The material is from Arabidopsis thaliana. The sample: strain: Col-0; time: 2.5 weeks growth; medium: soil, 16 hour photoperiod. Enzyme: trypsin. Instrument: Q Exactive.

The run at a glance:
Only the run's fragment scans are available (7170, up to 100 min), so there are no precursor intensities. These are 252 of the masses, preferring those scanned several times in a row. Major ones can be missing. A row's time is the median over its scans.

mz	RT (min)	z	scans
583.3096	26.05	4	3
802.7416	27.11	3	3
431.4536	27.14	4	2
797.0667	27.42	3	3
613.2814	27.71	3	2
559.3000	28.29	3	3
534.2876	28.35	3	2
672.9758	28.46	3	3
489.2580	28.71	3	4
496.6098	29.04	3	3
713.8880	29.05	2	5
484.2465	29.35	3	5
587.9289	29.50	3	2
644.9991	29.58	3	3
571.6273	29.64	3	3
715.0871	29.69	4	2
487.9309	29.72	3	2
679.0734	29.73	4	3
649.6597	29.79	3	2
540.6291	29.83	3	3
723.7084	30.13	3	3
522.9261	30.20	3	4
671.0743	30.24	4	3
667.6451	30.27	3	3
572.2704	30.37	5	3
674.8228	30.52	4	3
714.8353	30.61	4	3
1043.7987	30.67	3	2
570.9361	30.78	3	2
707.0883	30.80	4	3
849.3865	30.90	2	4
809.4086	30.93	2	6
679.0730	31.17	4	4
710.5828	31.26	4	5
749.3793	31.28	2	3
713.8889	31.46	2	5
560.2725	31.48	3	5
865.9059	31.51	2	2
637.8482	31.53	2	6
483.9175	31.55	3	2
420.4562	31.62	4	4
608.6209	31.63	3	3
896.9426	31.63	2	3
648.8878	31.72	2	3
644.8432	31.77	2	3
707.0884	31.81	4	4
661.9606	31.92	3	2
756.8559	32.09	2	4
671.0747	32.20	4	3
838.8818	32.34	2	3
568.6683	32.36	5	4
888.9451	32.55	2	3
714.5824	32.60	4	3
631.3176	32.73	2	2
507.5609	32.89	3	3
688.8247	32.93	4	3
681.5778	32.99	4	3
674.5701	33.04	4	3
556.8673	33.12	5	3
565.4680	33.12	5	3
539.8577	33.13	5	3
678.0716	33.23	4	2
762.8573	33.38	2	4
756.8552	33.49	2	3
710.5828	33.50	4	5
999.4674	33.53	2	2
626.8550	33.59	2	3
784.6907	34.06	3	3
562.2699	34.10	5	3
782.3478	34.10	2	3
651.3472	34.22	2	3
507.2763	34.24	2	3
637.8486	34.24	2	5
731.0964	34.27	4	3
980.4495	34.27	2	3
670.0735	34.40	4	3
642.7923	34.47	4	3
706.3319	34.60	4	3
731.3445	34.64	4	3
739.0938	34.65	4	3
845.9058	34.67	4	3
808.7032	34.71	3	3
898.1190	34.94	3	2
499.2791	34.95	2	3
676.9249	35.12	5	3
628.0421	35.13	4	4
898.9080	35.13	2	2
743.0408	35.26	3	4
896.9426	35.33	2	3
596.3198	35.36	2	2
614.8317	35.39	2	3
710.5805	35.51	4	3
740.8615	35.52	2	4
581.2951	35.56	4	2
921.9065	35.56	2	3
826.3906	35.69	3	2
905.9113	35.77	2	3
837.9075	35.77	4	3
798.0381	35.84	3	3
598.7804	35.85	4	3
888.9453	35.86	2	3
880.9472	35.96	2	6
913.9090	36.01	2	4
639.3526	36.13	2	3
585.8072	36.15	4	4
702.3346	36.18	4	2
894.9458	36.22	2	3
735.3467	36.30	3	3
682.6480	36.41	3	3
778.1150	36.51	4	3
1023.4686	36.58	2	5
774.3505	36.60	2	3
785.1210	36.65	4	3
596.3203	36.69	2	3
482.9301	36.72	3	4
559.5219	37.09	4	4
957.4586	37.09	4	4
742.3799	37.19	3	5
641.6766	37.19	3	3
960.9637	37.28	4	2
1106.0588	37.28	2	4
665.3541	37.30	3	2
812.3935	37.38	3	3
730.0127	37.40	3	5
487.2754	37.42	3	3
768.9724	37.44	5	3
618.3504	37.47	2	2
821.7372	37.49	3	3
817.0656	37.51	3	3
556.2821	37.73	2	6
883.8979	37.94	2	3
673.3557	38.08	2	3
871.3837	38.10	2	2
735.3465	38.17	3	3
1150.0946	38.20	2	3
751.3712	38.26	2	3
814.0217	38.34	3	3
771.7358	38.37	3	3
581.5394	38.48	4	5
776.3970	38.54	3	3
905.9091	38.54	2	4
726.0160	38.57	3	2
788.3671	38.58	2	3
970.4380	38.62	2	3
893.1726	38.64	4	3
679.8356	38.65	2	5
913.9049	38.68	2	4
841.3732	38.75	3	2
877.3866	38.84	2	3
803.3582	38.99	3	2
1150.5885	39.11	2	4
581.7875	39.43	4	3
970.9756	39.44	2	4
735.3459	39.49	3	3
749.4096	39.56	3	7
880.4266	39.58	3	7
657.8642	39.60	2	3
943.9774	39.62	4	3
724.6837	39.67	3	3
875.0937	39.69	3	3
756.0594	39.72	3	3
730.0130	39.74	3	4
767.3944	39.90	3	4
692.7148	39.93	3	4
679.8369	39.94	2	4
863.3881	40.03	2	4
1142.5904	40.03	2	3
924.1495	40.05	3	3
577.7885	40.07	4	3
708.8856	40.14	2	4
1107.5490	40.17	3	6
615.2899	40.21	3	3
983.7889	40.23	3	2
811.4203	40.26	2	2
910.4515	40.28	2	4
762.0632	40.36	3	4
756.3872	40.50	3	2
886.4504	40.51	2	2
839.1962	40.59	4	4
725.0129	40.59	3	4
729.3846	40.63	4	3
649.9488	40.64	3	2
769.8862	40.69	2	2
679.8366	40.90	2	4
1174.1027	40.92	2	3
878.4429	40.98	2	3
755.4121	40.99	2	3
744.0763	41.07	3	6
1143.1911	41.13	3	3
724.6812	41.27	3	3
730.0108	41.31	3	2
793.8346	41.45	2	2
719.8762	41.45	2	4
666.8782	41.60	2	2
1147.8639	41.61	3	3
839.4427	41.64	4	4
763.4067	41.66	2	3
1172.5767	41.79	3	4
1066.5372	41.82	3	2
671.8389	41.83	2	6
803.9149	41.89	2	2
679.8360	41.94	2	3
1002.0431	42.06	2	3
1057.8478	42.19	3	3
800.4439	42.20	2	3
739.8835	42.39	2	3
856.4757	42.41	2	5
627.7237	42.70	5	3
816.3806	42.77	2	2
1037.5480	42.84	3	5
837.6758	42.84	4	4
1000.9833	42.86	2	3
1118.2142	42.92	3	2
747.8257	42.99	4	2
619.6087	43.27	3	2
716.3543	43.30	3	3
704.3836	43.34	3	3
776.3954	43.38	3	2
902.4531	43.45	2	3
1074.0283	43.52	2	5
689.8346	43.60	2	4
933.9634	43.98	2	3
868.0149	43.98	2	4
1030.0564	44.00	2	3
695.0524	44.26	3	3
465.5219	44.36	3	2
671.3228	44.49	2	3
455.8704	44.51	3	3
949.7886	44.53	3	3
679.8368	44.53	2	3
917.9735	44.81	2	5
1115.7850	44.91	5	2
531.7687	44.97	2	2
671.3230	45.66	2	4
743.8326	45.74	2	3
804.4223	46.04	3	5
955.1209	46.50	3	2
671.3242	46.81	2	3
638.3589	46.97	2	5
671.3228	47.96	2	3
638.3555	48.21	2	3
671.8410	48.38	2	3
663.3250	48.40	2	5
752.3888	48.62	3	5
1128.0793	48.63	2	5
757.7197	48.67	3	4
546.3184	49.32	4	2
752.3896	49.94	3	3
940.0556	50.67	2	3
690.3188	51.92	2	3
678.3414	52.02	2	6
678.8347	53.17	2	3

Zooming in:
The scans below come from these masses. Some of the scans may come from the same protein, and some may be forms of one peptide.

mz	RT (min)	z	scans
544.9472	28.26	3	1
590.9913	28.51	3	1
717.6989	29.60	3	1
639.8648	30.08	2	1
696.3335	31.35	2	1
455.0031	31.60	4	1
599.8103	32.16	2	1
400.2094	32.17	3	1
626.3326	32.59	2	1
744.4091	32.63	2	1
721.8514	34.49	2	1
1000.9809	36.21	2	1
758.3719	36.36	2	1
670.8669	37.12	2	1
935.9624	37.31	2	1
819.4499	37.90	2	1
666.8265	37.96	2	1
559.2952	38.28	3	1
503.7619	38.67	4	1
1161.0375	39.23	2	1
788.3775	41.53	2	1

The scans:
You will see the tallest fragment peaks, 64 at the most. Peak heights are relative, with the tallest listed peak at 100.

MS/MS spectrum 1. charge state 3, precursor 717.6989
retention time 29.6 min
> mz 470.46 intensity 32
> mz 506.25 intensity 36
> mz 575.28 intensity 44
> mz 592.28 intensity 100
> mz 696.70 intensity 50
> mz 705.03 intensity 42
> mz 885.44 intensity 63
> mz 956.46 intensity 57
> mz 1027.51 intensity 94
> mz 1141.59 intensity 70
Assignment: KDELNEVGAAIYQKPM[+15.9949]SNK
Estimated probability: 90%
Peak identities: 592.28 y5 | 1027.51 b10 | 885.44 b8 | 956.46 b9 | 506.25 y8(2+)

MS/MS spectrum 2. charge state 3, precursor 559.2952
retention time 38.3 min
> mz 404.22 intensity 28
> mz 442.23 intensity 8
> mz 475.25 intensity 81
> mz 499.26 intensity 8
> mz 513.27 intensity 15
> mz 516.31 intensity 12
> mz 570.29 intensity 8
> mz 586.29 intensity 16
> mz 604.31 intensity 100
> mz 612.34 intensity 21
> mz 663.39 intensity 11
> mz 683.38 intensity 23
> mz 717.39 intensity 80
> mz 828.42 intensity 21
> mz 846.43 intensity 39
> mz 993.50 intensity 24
Assignment: LAEQAVAFELEATQR
Estimated probability: 99%
Peak identities: 604.31 y5 | 717.39 y6 | 846.43 y7 | 404.22 y3 | 993.50 y8 | 683.38 b7 | 612.34 b6 | 828.42 y7-H2O | 586.29 y5-H2O | 513.27 b5 | 442.23 b4

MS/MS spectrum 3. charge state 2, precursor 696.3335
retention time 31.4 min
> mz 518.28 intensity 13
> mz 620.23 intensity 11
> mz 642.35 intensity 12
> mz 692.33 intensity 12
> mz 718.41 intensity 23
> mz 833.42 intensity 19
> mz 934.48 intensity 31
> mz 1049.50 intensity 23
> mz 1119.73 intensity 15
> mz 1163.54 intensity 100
Assignment: VENDTDSLEELK
Estimated probability: 99%
Peak identities: 1163.54 y10 | 934.48 y8 | 1049.50 y9 | 718.41 y6 | 833.42 y7 | 518.28 y4

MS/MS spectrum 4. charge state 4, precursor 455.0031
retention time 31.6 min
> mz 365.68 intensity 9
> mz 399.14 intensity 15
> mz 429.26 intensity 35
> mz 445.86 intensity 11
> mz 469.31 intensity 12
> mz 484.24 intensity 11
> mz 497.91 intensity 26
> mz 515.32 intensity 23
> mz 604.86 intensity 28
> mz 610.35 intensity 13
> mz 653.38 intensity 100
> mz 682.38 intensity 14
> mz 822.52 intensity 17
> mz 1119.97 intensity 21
Assignment: M[+15.9949]NHIPTERPPLNLLR
Estimated probability: 90%
Peak identities: 653.38 y11(2+) | 604.86 y10(2+) | 515.32 y4 | 822.52 y7 | 399.14 b3

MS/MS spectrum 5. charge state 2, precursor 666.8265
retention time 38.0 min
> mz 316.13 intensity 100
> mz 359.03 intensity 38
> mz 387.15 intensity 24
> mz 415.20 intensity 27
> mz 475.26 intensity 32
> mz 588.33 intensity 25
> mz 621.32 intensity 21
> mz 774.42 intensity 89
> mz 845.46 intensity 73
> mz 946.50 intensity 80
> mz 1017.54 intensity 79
Assignment: DEAATAWLDVNK
Estimated probability: 99%
Peak identities: 774.42 y6 | 946.50 y8 | 1017.54 y9 | 845.46 y7 | 475.26 y4 | 415.20 internal WLD | 588.33 y5 | 387.15 b4

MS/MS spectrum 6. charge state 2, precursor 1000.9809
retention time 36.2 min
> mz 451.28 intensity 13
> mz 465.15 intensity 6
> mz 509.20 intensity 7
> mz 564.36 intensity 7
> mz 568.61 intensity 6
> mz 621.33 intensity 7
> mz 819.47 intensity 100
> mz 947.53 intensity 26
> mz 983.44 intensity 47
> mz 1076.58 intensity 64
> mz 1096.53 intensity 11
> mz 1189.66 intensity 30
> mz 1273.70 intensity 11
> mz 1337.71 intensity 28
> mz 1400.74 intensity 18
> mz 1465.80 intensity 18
Assignment: NDSGYQM[+15.9949]IEQPGTIYLR
Estimated probability: 90%
Peak identities: 819.47 y7 | 1076.58 y9 | 1189.66 y10 | 947.53 y8 | 564.36 y4

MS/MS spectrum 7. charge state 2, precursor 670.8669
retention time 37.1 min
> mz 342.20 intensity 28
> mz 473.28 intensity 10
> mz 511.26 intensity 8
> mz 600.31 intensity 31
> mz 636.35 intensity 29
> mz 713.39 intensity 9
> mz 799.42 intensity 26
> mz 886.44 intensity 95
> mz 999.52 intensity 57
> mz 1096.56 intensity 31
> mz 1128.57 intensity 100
Assignment: LVEISYYNIAR
Estimated probability: 99%
Peak identities: 1128.57 y9 | 886.44 y7 | 999.52 y8 | 636.35 y5 | 342.20 b3 | 799.42 y6 | 473.28 y4

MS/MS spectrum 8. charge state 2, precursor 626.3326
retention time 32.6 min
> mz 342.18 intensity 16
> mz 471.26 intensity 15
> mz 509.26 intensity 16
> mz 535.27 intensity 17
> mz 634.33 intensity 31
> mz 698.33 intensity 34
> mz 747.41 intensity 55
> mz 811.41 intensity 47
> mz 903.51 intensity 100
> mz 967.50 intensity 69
Assignment: AGGVGVLYNVM[+15.9949]R
Estimated probability: 90%
Peak identities: 903.51 y8-CH4SO | 967.50 y8 | 811.41 y6 | 698.33 y5 | 535.27 y4 | 342.18 b5

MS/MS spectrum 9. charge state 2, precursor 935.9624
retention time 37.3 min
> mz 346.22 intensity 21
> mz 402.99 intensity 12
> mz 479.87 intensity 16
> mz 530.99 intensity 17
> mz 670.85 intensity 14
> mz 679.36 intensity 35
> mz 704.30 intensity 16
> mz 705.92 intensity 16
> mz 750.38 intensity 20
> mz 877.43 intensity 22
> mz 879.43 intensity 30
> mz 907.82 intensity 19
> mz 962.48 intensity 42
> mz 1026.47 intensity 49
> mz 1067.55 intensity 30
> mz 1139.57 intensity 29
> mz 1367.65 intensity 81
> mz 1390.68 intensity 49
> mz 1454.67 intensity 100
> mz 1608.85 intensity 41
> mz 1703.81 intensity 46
Assignment: VVFASNNIM[+15.9949]EAVNQYR
Estimated probability: 90%
Peak identities: 1454.67 y12 | 1367.65 y11 | 1026.47 y8 | 1390.68 y12-CH4SO | 679.36 y5 | 879.43 y7 | 1139.57 y9 | 877.43 y15-H2O(2+) | 750.38 y6

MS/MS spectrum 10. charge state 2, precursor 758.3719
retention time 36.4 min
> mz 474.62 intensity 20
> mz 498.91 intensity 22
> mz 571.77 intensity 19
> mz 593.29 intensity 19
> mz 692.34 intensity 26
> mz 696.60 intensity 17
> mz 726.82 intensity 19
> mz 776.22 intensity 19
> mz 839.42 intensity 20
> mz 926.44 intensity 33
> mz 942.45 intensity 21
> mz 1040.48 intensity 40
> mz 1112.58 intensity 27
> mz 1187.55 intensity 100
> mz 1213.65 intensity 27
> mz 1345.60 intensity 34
Assignment: VASAFNSFVESTEK
Estimated probability: 90%
Peak identities: 1187.55 y10 | 1040.48 y9 | 926.44 y8 | 692.34 y6 | 839.42 y7 | 593.29 y5

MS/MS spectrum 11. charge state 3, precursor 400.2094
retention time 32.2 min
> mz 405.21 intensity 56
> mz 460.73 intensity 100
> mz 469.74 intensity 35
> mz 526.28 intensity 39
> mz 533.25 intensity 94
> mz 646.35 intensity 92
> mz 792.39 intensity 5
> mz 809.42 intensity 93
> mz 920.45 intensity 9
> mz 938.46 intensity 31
Assignment: FLENSLFSNK
Estimated probability: 90%
Competing matches: FLEYLDKDR (5%)
More than one peptide fits the precursor and some of the fragments.
Peak identities under the best match: 460.73 y8-H2O(2+) | 809.42 y7 | 405.21 y7(2+) | 526.28 y9(2+) | 469.74 y8(2+) | 938.46 b8 | 920.45 b8-H2O | 792.39 y7-NH3

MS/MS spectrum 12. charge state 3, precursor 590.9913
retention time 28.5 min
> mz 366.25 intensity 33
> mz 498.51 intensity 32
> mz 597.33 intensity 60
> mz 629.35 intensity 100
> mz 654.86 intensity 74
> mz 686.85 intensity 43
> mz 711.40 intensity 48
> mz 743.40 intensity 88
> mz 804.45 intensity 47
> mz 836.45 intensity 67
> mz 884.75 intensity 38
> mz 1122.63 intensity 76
Assignment: VSVLDIRPNTKPEM[+15.9949]R
Estimated probability: 30%
Peak identities: 629.35 y10(2+) | 743.40 y12(2+) | 654.86 y11-CH4SO(2+) | 836.45 y14(2+) | 804.45 y14-CH4SO(2+) | 686.85 y11(2+)

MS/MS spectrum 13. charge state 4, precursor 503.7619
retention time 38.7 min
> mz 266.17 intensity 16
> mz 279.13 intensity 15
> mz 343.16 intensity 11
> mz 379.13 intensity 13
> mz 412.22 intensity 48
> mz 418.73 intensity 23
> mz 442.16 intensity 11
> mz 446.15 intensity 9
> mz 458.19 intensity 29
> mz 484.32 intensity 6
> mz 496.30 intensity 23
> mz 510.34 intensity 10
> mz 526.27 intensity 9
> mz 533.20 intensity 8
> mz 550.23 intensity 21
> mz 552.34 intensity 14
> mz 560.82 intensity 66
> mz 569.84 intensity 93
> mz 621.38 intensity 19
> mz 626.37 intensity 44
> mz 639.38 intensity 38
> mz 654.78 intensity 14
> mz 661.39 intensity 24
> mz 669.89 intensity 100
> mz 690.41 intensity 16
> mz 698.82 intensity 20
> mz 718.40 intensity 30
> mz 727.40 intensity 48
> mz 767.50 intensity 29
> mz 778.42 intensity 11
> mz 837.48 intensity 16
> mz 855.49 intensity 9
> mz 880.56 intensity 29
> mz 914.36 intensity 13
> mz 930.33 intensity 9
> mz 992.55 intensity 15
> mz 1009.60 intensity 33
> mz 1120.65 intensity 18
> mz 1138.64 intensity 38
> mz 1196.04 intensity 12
Assignment: VENDTDSLEELKELLHK
Estimated probability: 99%
Peak identities: 669.89 y11(2+) | 569.84 y9(2+) | 560.82 y9-H2O(2+) | 727.40 y12(2+) | 626.37 y10(2+) | 1138.64 y9 | 639.38 y5 | 1009.60 y8 | 718.40 y12-H2O(2+) | 880.56 y7 | 458.19 b4 | 496.30 y8-H2O(2+) | 621.38 y5-H2O | 1120.65 y9-H2O | 343.16 b3 | 510.34 y4 | 484.32 internal LKEL

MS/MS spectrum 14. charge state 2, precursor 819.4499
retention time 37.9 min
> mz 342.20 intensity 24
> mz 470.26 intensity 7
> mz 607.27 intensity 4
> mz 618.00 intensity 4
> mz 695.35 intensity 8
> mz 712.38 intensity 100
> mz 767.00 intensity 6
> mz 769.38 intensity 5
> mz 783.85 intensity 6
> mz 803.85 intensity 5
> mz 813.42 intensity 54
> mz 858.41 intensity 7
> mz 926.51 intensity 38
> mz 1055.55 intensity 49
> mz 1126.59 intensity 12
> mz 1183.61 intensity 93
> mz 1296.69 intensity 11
Assignment: DIILGAEITPPSQQR
Estimated probability: 99%
Peak identities: 712.38 b7 | 1183.61 y11 | 813.42 y7 | 1055.55 y9 | 926.51 b9 | 342.20 b3 | 1126.59 y10 | 1296.69 y12 | 695.35 y6-NH3

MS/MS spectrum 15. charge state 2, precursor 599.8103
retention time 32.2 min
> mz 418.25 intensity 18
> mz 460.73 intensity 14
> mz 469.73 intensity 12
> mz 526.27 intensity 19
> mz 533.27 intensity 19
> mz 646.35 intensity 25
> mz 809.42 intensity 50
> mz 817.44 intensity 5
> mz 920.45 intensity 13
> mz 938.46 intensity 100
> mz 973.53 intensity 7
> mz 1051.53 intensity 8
Same neutral mass as scan 11, at another charge and at about the same time. The peaks in common include scan 11's b8, y7, y8(2+) and y9(2+).
Assignment: FLENSLFSNK
Estimated probability: 90%
Competing matches: FLEYLDKDR (5%)
More than one peptide fits the precursor and some of the fragments.
Peak identities under the best match: 938.46 b8 | 809.42 y7 | 526.27 y9(2+) | 460.73 y8-H2O(2+) | 920.45 b8-H2O | 469.73 y8(2+) | 1051.53 y9

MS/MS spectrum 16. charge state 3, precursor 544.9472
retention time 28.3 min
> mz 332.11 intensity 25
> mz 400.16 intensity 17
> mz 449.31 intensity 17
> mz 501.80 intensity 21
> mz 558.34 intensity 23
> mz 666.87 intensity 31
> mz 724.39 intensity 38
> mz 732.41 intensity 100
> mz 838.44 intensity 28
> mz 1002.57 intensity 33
Assignment: ADDSEIAAKPVQFNK
Estimated probability: 60%
Peak identities: 732.41 y6 | 1002.57 y9 | 332.11 internal DSE | 558.34 y10(2+) | 501.80 y9(2+)

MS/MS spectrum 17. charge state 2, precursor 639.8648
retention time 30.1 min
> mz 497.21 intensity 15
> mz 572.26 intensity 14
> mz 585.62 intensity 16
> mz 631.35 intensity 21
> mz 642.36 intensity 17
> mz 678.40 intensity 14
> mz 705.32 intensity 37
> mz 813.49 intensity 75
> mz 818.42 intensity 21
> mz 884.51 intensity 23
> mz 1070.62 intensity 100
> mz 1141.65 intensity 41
Assignment: HASVAPVTDIIR
Estimated probability: 90%
Peak identities: 1070.62 y10 | 813.49 y7 | 1141.65 y11 | 884.51 y8 | 631.35 prec-NH3(2+)

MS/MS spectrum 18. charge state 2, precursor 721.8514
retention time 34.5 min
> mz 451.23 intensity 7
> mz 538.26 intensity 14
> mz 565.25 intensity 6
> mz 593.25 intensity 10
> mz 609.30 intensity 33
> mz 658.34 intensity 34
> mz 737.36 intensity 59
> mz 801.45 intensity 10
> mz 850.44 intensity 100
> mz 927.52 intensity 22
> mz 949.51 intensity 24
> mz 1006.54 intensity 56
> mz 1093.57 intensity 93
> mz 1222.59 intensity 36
Assignment: GYESGVIQASEFR
Estimated probability: 99%
Peak identities: 850.44 y7 | 1093.57 y10 | 737.36 y6 | 1006.54 y9 | 1222.59 y11 | 609.30 y5 | 949.51 y8 | 538.26 y4 | 593.25 b6 | 451.23 y3

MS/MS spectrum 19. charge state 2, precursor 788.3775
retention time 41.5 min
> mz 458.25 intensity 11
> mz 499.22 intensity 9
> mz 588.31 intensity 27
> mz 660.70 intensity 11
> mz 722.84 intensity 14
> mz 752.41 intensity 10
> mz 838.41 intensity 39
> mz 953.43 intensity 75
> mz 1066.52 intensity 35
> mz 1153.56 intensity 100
Assignment: GFAFSIDSYGLDQR
Estimated probability: 90%
Peak identities: 1153.56 y10 | 953.43 y8 | 838.41 y7 | 1066.52 y9 | 588.31 y5

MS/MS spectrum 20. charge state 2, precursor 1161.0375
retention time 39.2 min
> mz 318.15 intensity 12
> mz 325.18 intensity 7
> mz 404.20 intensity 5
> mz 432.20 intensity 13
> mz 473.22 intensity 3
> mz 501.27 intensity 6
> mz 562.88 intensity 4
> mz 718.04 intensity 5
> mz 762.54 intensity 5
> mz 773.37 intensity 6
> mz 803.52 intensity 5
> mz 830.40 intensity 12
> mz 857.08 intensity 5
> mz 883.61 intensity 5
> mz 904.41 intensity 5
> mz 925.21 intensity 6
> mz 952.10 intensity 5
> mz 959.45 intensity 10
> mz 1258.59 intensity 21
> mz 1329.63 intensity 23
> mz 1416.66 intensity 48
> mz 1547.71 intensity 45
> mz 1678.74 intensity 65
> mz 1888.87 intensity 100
Assignment: not identified

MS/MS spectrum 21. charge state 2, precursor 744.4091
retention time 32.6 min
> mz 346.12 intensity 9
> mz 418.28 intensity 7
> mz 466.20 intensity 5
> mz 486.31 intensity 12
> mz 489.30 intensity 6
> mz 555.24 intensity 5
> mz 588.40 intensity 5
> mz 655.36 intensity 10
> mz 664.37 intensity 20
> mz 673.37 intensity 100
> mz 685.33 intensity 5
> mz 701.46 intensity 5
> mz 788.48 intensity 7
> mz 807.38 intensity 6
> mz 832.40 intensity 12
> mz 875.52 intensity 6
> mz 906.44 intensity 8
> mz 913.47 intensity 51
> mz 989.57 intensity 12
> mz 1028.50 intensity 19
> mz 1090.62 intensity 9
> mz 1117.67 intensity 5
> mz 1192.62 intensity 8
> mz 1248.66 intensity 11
Assignment: AAPGTTNSSIVASLAK
Estimated probability: 99%
Peak identities: 673.37 y14(2+) | 664.37 y14-H2O(2+) | 989.57 y10 | 1248.66 y13 | 1090.62 y11 | 788.48 y8 | 489.30 y5 | 875.52 y9 | 701.46 y7

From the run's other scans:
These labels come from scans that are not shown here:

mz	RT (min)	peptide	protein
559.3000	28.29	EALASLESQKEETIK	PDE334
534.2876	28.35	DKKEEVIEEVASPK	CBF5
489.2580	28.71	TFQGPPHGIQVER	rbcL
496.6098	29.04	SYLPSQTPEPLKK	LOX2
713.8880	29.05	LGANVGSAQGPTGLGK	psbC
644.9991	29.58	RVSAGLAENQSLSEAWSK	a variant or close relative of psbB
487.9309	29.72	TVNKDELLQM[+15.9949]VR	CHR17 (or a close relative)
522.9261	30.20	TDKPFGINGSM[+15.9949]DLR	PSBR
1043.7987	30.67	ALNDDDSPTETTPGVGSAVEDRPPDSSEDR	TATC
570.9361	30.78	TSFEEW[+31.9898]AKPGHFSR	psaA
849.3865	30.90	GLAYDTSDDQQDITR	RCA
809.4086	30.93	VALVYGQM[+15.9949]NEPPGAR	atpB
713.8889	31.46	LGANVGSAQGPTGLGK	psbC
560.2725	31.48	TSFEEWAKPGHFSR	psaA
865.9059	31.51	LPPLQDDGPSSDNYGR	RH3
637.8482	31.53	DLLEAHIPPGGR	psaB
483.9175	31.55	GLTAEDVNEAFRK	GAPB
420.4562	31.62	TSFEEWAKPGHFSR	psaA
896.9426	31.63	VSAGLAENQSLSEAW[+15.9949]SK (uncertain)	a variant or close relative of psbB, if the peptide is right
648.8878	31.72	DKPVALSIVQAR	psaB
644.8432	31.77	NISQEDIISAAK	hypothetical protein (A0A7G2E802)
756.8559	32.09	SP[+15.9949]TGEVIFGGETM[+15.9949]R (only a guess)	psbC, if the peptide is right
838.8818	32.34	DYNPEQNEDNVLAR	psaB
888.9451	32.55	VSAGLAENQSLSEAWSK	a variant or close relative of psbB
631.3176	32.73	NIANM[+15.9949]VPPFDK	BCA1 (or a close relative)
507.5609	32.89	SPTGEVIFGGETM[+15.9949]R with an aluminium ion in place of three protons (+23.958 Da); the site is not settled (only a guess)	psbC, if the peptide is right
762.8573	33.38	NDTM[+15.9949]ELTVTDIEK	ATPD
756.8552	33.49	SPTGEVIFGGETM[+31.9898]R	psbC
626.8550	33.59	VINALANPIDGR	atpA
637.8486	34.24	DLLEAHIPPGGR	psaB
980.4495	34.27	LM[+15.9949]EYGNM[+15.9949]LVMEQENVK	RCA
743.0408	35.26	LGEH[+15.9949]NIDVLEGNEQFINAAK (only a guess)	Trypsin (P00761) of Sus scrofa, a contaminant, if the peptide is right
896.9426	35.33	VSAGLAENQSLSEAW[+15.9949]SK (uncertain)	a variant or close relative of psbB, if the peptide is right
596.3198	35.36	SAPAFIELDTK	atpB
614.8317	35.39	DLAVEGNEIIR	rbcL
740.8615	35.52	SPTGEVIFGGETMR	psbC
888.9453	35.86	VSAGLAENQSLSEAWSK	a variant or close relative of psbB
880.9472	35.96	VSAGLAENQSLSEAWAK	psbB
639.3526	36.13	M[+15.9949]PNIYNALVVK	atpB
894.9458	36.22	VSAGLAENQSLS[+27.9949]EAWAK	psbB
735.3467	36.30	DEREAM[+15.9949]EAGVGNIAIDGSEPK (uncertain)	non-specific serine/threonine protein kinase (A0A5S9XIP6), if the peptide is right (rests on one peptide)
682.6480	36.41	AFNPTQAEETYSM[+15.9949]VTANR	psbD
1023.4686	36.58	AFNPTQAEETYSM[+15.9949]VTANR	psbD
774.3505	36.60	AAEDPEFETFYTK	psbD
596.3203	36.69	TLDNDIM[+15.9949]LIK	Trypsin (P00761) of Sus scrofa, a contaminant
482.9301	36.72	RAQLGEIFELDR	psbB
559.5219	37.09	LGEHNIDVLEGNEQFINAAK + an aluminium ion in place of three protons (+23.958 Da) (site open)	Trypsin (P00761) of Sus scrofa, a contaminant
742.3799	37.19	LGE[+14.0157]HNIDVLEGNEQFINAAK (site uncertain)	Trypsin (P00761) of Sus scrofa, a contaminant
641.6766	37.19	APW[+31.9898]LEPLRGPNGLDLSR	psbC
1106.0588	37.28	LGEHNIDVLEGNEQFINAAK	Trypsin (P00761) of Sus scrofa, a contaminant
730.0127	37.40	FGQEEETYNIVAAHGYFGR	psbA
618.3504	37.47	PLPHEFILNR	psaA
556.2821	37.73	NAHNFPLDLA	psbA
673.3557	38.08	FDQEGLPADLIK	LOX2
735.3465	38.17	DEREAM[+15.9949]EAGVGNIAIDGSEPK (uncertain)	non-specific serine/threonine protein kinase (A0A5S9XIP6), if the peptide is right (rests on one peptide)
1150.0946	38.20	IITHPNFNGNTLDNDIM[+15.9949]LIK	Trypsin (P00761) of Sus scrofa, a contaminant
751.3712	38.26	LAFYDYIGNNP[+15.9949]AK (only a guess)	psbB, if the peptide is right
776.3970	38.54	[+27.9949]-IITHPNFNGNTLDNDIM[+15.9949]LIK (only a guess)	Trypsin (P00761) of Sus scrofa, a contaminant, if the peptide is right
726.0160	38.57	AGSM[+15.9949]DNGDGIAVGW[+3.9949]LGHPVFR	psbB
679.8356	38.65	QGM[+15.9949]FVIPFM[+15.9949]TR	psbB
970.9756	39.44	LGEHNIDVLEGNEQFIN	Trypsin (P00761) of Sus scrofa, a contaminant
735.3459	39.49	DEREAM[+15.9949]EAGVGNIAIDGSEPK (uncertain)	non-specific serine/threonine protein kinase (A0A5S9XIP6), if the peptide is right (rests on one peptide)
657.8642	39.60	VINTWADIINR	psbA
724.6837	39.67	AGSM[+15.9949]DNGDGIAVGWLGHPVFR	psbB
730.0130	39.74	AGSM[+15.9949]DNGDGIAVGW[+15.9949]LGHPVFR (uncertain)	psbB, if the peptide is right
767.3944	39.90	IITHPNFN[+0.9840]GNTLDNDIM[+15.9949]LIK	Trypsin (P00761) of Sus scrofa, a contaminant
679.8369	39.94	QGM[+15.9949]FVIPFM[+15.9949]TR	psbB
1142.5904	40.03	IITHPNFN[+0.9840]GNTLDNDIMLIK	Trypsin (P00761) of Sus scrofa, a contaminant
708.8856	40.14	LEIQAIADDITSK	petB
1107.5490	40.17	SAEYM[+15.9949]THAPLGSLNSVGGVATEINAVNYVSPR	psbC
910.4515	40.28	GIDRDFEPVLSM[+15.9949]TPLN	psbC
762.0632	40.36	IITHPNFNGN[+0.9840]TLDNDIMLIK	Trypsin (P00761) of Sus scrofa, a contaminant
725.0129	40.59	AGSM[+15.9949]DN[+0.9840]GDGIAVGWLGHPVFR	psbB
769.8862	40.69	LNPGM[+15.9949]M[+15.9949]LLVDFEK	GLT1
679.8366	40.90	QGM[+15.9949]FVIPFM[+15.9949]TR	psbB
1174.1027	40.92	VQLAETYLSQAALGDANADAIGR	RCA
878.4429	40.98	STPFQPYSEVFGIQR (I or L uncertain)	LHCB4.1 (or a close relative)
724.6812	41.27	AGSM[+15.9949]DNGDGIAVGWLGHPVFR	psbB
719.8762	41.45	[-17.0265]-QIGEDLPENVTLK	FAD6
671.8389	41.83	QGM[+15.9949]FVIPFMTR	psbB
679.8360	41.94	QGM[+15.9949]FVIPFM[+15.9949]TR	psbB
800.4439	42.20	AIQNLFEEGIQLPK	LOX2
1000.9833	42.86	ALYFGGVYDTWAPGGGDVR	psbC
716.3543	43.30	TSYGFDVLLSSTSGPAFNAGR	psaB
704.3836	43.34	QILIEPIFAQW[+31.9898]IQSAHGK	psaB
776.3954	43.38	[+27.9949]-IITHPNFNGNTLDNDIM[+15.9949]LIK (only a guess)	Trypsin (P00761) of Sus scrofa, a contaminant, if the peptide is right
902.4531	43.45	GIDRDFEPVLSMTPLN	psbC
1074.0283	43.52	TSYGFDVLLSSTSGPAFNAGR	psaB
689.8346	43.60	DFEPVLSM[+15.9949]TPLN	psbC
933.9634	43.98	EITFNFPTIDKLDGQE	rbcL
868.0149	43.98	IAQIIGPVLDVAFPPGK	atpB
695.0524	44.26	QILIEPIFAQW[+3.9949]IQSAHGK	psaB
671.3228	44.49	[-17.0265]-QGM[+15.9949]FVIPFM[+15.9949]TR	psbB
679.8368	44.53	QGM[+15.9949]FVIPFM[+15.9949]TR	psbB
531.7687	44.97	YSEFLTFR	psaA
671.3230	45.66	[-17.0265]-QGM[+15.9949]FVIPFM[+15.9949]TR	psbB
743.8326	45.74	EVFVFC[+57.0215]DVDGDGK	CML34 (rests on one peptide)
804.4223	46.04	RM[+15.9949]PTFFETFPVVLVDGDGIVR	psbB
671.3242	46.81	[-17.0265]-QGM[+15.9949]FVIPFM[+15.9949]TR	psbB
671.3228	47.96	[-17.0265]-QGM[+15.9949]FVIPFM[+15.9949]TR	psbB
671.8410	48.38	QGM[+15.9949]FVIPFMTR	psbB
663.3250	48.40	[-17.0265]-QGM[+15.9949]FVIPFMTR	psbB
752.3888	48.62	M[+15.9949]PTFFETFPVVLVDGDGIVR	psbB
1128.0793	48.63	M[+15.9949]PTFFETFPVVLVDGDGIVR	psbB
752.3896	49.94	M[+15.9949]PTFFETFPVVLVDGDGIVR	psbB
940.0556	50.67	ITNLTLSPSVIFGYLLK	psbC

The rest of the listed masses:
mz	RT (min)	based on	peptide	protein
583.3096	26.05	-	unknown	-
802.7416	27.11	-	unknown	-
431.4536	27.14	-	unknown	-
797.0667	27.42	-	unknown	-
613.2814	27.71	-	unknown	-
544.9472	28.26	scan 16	ADDSEIAAKPVQFNK (uncertain)	Calcium-dependent lipid-binding family protein (A0A1P8AMQ1), if the peptide is right
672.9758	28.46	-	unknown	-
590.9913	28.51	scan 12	VSVLDIRPNTKPEM[+15.9949]R (only a guess)	Calcium-dependent lipid-binding family protein (A0A1P8AMQ1), if the peptide is right
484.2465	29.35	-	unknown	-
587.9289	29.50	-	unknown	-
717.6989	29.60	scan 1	KDELNEVGAAIYQKPM[+15.9949]SNK	At1g29470
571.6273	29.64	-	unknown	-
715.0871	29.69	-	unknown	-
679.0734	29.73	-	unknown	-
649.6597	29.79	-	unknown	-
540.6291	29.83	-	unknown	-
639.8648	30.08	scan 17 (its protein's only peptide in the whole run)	HASVAPVTDIIR	PDR2 (rests on one peptide)
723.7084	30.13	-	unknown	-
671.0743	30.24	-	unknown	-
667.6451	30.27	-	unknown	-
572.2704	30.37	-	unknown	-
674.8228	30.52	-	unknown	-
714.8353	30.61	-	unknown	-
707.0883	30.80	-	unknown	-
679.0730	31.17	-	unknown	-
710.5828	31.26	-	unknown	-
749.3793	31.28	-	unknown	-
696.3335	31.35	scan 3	VENDTDSLEELK	KEA1
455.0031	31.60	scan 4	M[+15.9949]NHIPTERPPLNLLR	BIG5
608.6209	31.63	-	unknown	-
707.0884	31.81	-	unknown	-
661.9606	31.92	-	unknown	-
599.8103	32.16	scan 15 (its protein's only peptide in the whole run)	FLENSLFSNK	hypothetical protein (A0A7G2ECS8) (rests on one peptide)
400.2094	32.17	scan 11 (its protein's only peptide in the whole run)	FLENSLFSNK	hypothetical protein (A0A7G2ECS8) (rests on one peptide)
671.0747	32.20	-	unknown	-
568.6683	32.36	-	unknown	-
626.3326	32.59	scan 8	AGGVGVLYNVM[+15.9949]R	F6I18.100
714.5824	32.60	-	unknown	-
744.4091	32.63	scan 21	AAPGTTNSSIVASLAK	GRV2
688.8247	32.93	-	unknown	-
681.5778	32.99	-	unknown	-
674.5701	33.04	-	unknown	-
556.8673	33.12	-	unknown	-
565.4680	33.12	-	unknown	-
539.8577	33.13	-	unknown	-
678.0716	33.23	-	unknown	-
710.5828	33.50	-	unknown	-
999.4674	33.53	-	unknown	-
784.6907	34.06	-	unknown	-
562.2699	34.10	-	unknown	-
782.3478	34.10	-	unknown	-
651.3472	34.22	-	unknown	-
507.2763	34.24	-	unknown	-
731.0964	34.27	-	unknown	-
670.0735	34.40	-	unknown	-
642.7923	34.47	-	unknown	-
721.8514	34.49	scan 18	GYESGVIQASEFR	ATNPC1-2
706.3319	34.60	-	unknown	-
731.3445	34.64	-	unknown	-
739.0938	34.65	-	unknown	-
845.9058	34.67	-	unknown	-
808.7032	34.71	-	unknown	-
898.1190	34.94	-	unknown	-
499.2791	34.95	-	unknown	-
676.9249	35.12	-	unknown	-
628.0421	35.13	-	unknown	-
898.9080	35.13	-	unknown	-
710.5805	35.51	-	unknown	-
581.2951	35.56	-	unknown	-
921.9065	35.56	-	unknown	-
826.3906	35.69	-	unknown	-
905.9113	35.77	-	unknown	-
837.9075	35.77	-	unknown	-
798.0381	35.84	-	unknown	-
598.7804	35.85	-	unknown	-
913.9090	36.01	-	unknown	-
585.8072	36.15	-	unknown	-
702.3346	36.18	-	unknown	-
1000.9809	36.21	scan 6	NDSGYQM[+15.9949]IEQPGTIYLR	ycf2-A
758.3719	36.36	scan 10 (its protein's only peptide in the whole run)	VASAFNSFVESTEK	ARC5 (rests on one peptide)
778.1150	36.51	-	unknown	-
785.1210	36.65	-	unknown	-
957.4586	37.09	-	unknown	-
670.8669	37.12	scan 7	LVEISYYNIAR	BIG5
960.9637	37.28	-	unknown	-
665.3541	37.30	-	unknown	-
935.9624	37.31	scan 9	VVFASNNIM[+15.9949]EAVNQYR	ycf2-A
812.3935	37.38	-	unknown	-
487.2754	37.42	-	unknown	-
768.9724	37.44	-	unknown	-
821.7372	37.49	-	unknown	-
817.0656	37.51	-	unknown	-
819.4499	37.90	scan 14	DIILGAEITPPSQQR	PRP8A (or a close relative)
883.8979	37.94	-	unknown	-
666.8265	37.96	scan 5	DEAATAWLDVNK	KEA1
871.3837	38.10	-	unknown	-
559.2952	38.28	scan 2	LAEQAVAFELEATQR	KEA1 (or a close relative)
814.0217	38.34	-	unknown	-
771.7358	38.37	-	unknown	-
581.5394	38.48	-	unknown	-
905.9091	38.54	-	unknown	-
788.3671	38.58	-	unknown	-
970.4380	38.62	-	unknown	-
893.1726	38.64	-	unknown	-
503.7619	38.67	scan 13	VENDTDSLEELKELLHK	KEA1
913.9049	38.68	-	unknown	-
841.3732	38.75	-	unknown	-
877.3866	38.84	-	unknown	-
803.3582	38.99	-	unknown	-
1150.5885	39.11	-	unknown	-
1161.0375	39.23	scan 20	unknown	-
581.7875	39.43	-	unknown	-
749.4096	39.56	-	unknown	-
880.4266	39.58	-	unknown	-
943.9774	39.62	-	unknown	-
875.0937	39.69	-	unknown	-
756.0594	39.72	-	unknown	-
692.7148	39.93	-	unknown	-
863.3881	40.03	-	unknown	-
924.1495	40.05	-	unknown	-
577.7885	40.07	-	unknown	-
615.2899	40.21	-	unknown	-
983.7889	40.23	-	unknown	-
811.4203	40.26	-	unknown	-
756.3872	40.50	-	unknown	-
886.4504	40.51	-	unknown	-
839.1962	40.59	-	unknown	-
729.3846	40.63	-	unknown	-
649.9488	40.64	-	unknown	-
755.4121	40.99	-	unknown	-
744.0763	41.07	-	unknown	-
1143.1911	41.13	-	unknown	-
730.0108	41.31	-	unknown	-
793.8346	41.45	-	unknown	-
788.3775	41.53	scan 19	GFAFSIDSYGLDQR	ycf2-A
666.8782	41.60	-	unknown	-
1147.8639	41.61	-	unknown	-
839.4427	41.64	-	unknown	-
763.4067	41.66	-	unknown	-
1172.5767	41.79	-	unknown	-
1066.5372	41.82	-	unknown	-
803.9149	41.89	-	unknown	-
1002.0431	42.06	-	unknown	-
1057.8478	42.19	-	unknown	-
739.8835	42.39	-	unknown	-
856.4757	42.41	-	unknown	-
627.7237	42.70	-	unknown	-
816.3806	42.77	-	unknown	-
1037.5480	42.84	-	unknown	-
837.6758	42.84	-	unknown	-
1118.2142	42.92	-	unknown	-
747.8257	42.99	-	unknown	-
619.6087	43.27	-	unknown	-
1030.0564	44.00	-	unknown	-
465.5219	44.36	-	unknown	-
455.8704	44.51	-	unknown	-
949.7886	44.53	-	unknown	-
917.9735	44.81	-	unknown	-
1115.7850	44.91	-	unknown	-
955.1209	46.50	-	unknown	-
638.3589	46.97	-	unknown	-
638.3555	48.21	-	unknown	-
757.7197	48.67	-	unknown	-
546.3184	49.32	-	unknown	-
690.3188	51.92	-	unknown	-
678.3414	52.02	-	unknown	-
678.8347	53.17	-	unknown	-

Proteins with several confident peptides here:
- Scans 2, 3, 5 and 13: 4 peptides of K(+) efflux antiporter 1, chloroplastic (KEA1, Q9ZTZ7). These scans cover residues 134-150, 181-192 and 322-336 of its 1193 residues. 1 of the peptides could also come from a close relative.
- Scans 4 and 7: 2 peptides of Brefeldin A-inhibited guanine nucleotide-exchange protein 5 (BIG5, F4IXW2). These scans cover residues 1022-1032 and 1594-1608 of its 1739 residues.
- Scans 6, 9 and 19: 3 peptides of Protein Ycf2 (ycf2-A, P56786). These scans cover residues 635-648, 703-718 and 1562-1578 of its 2294 residues.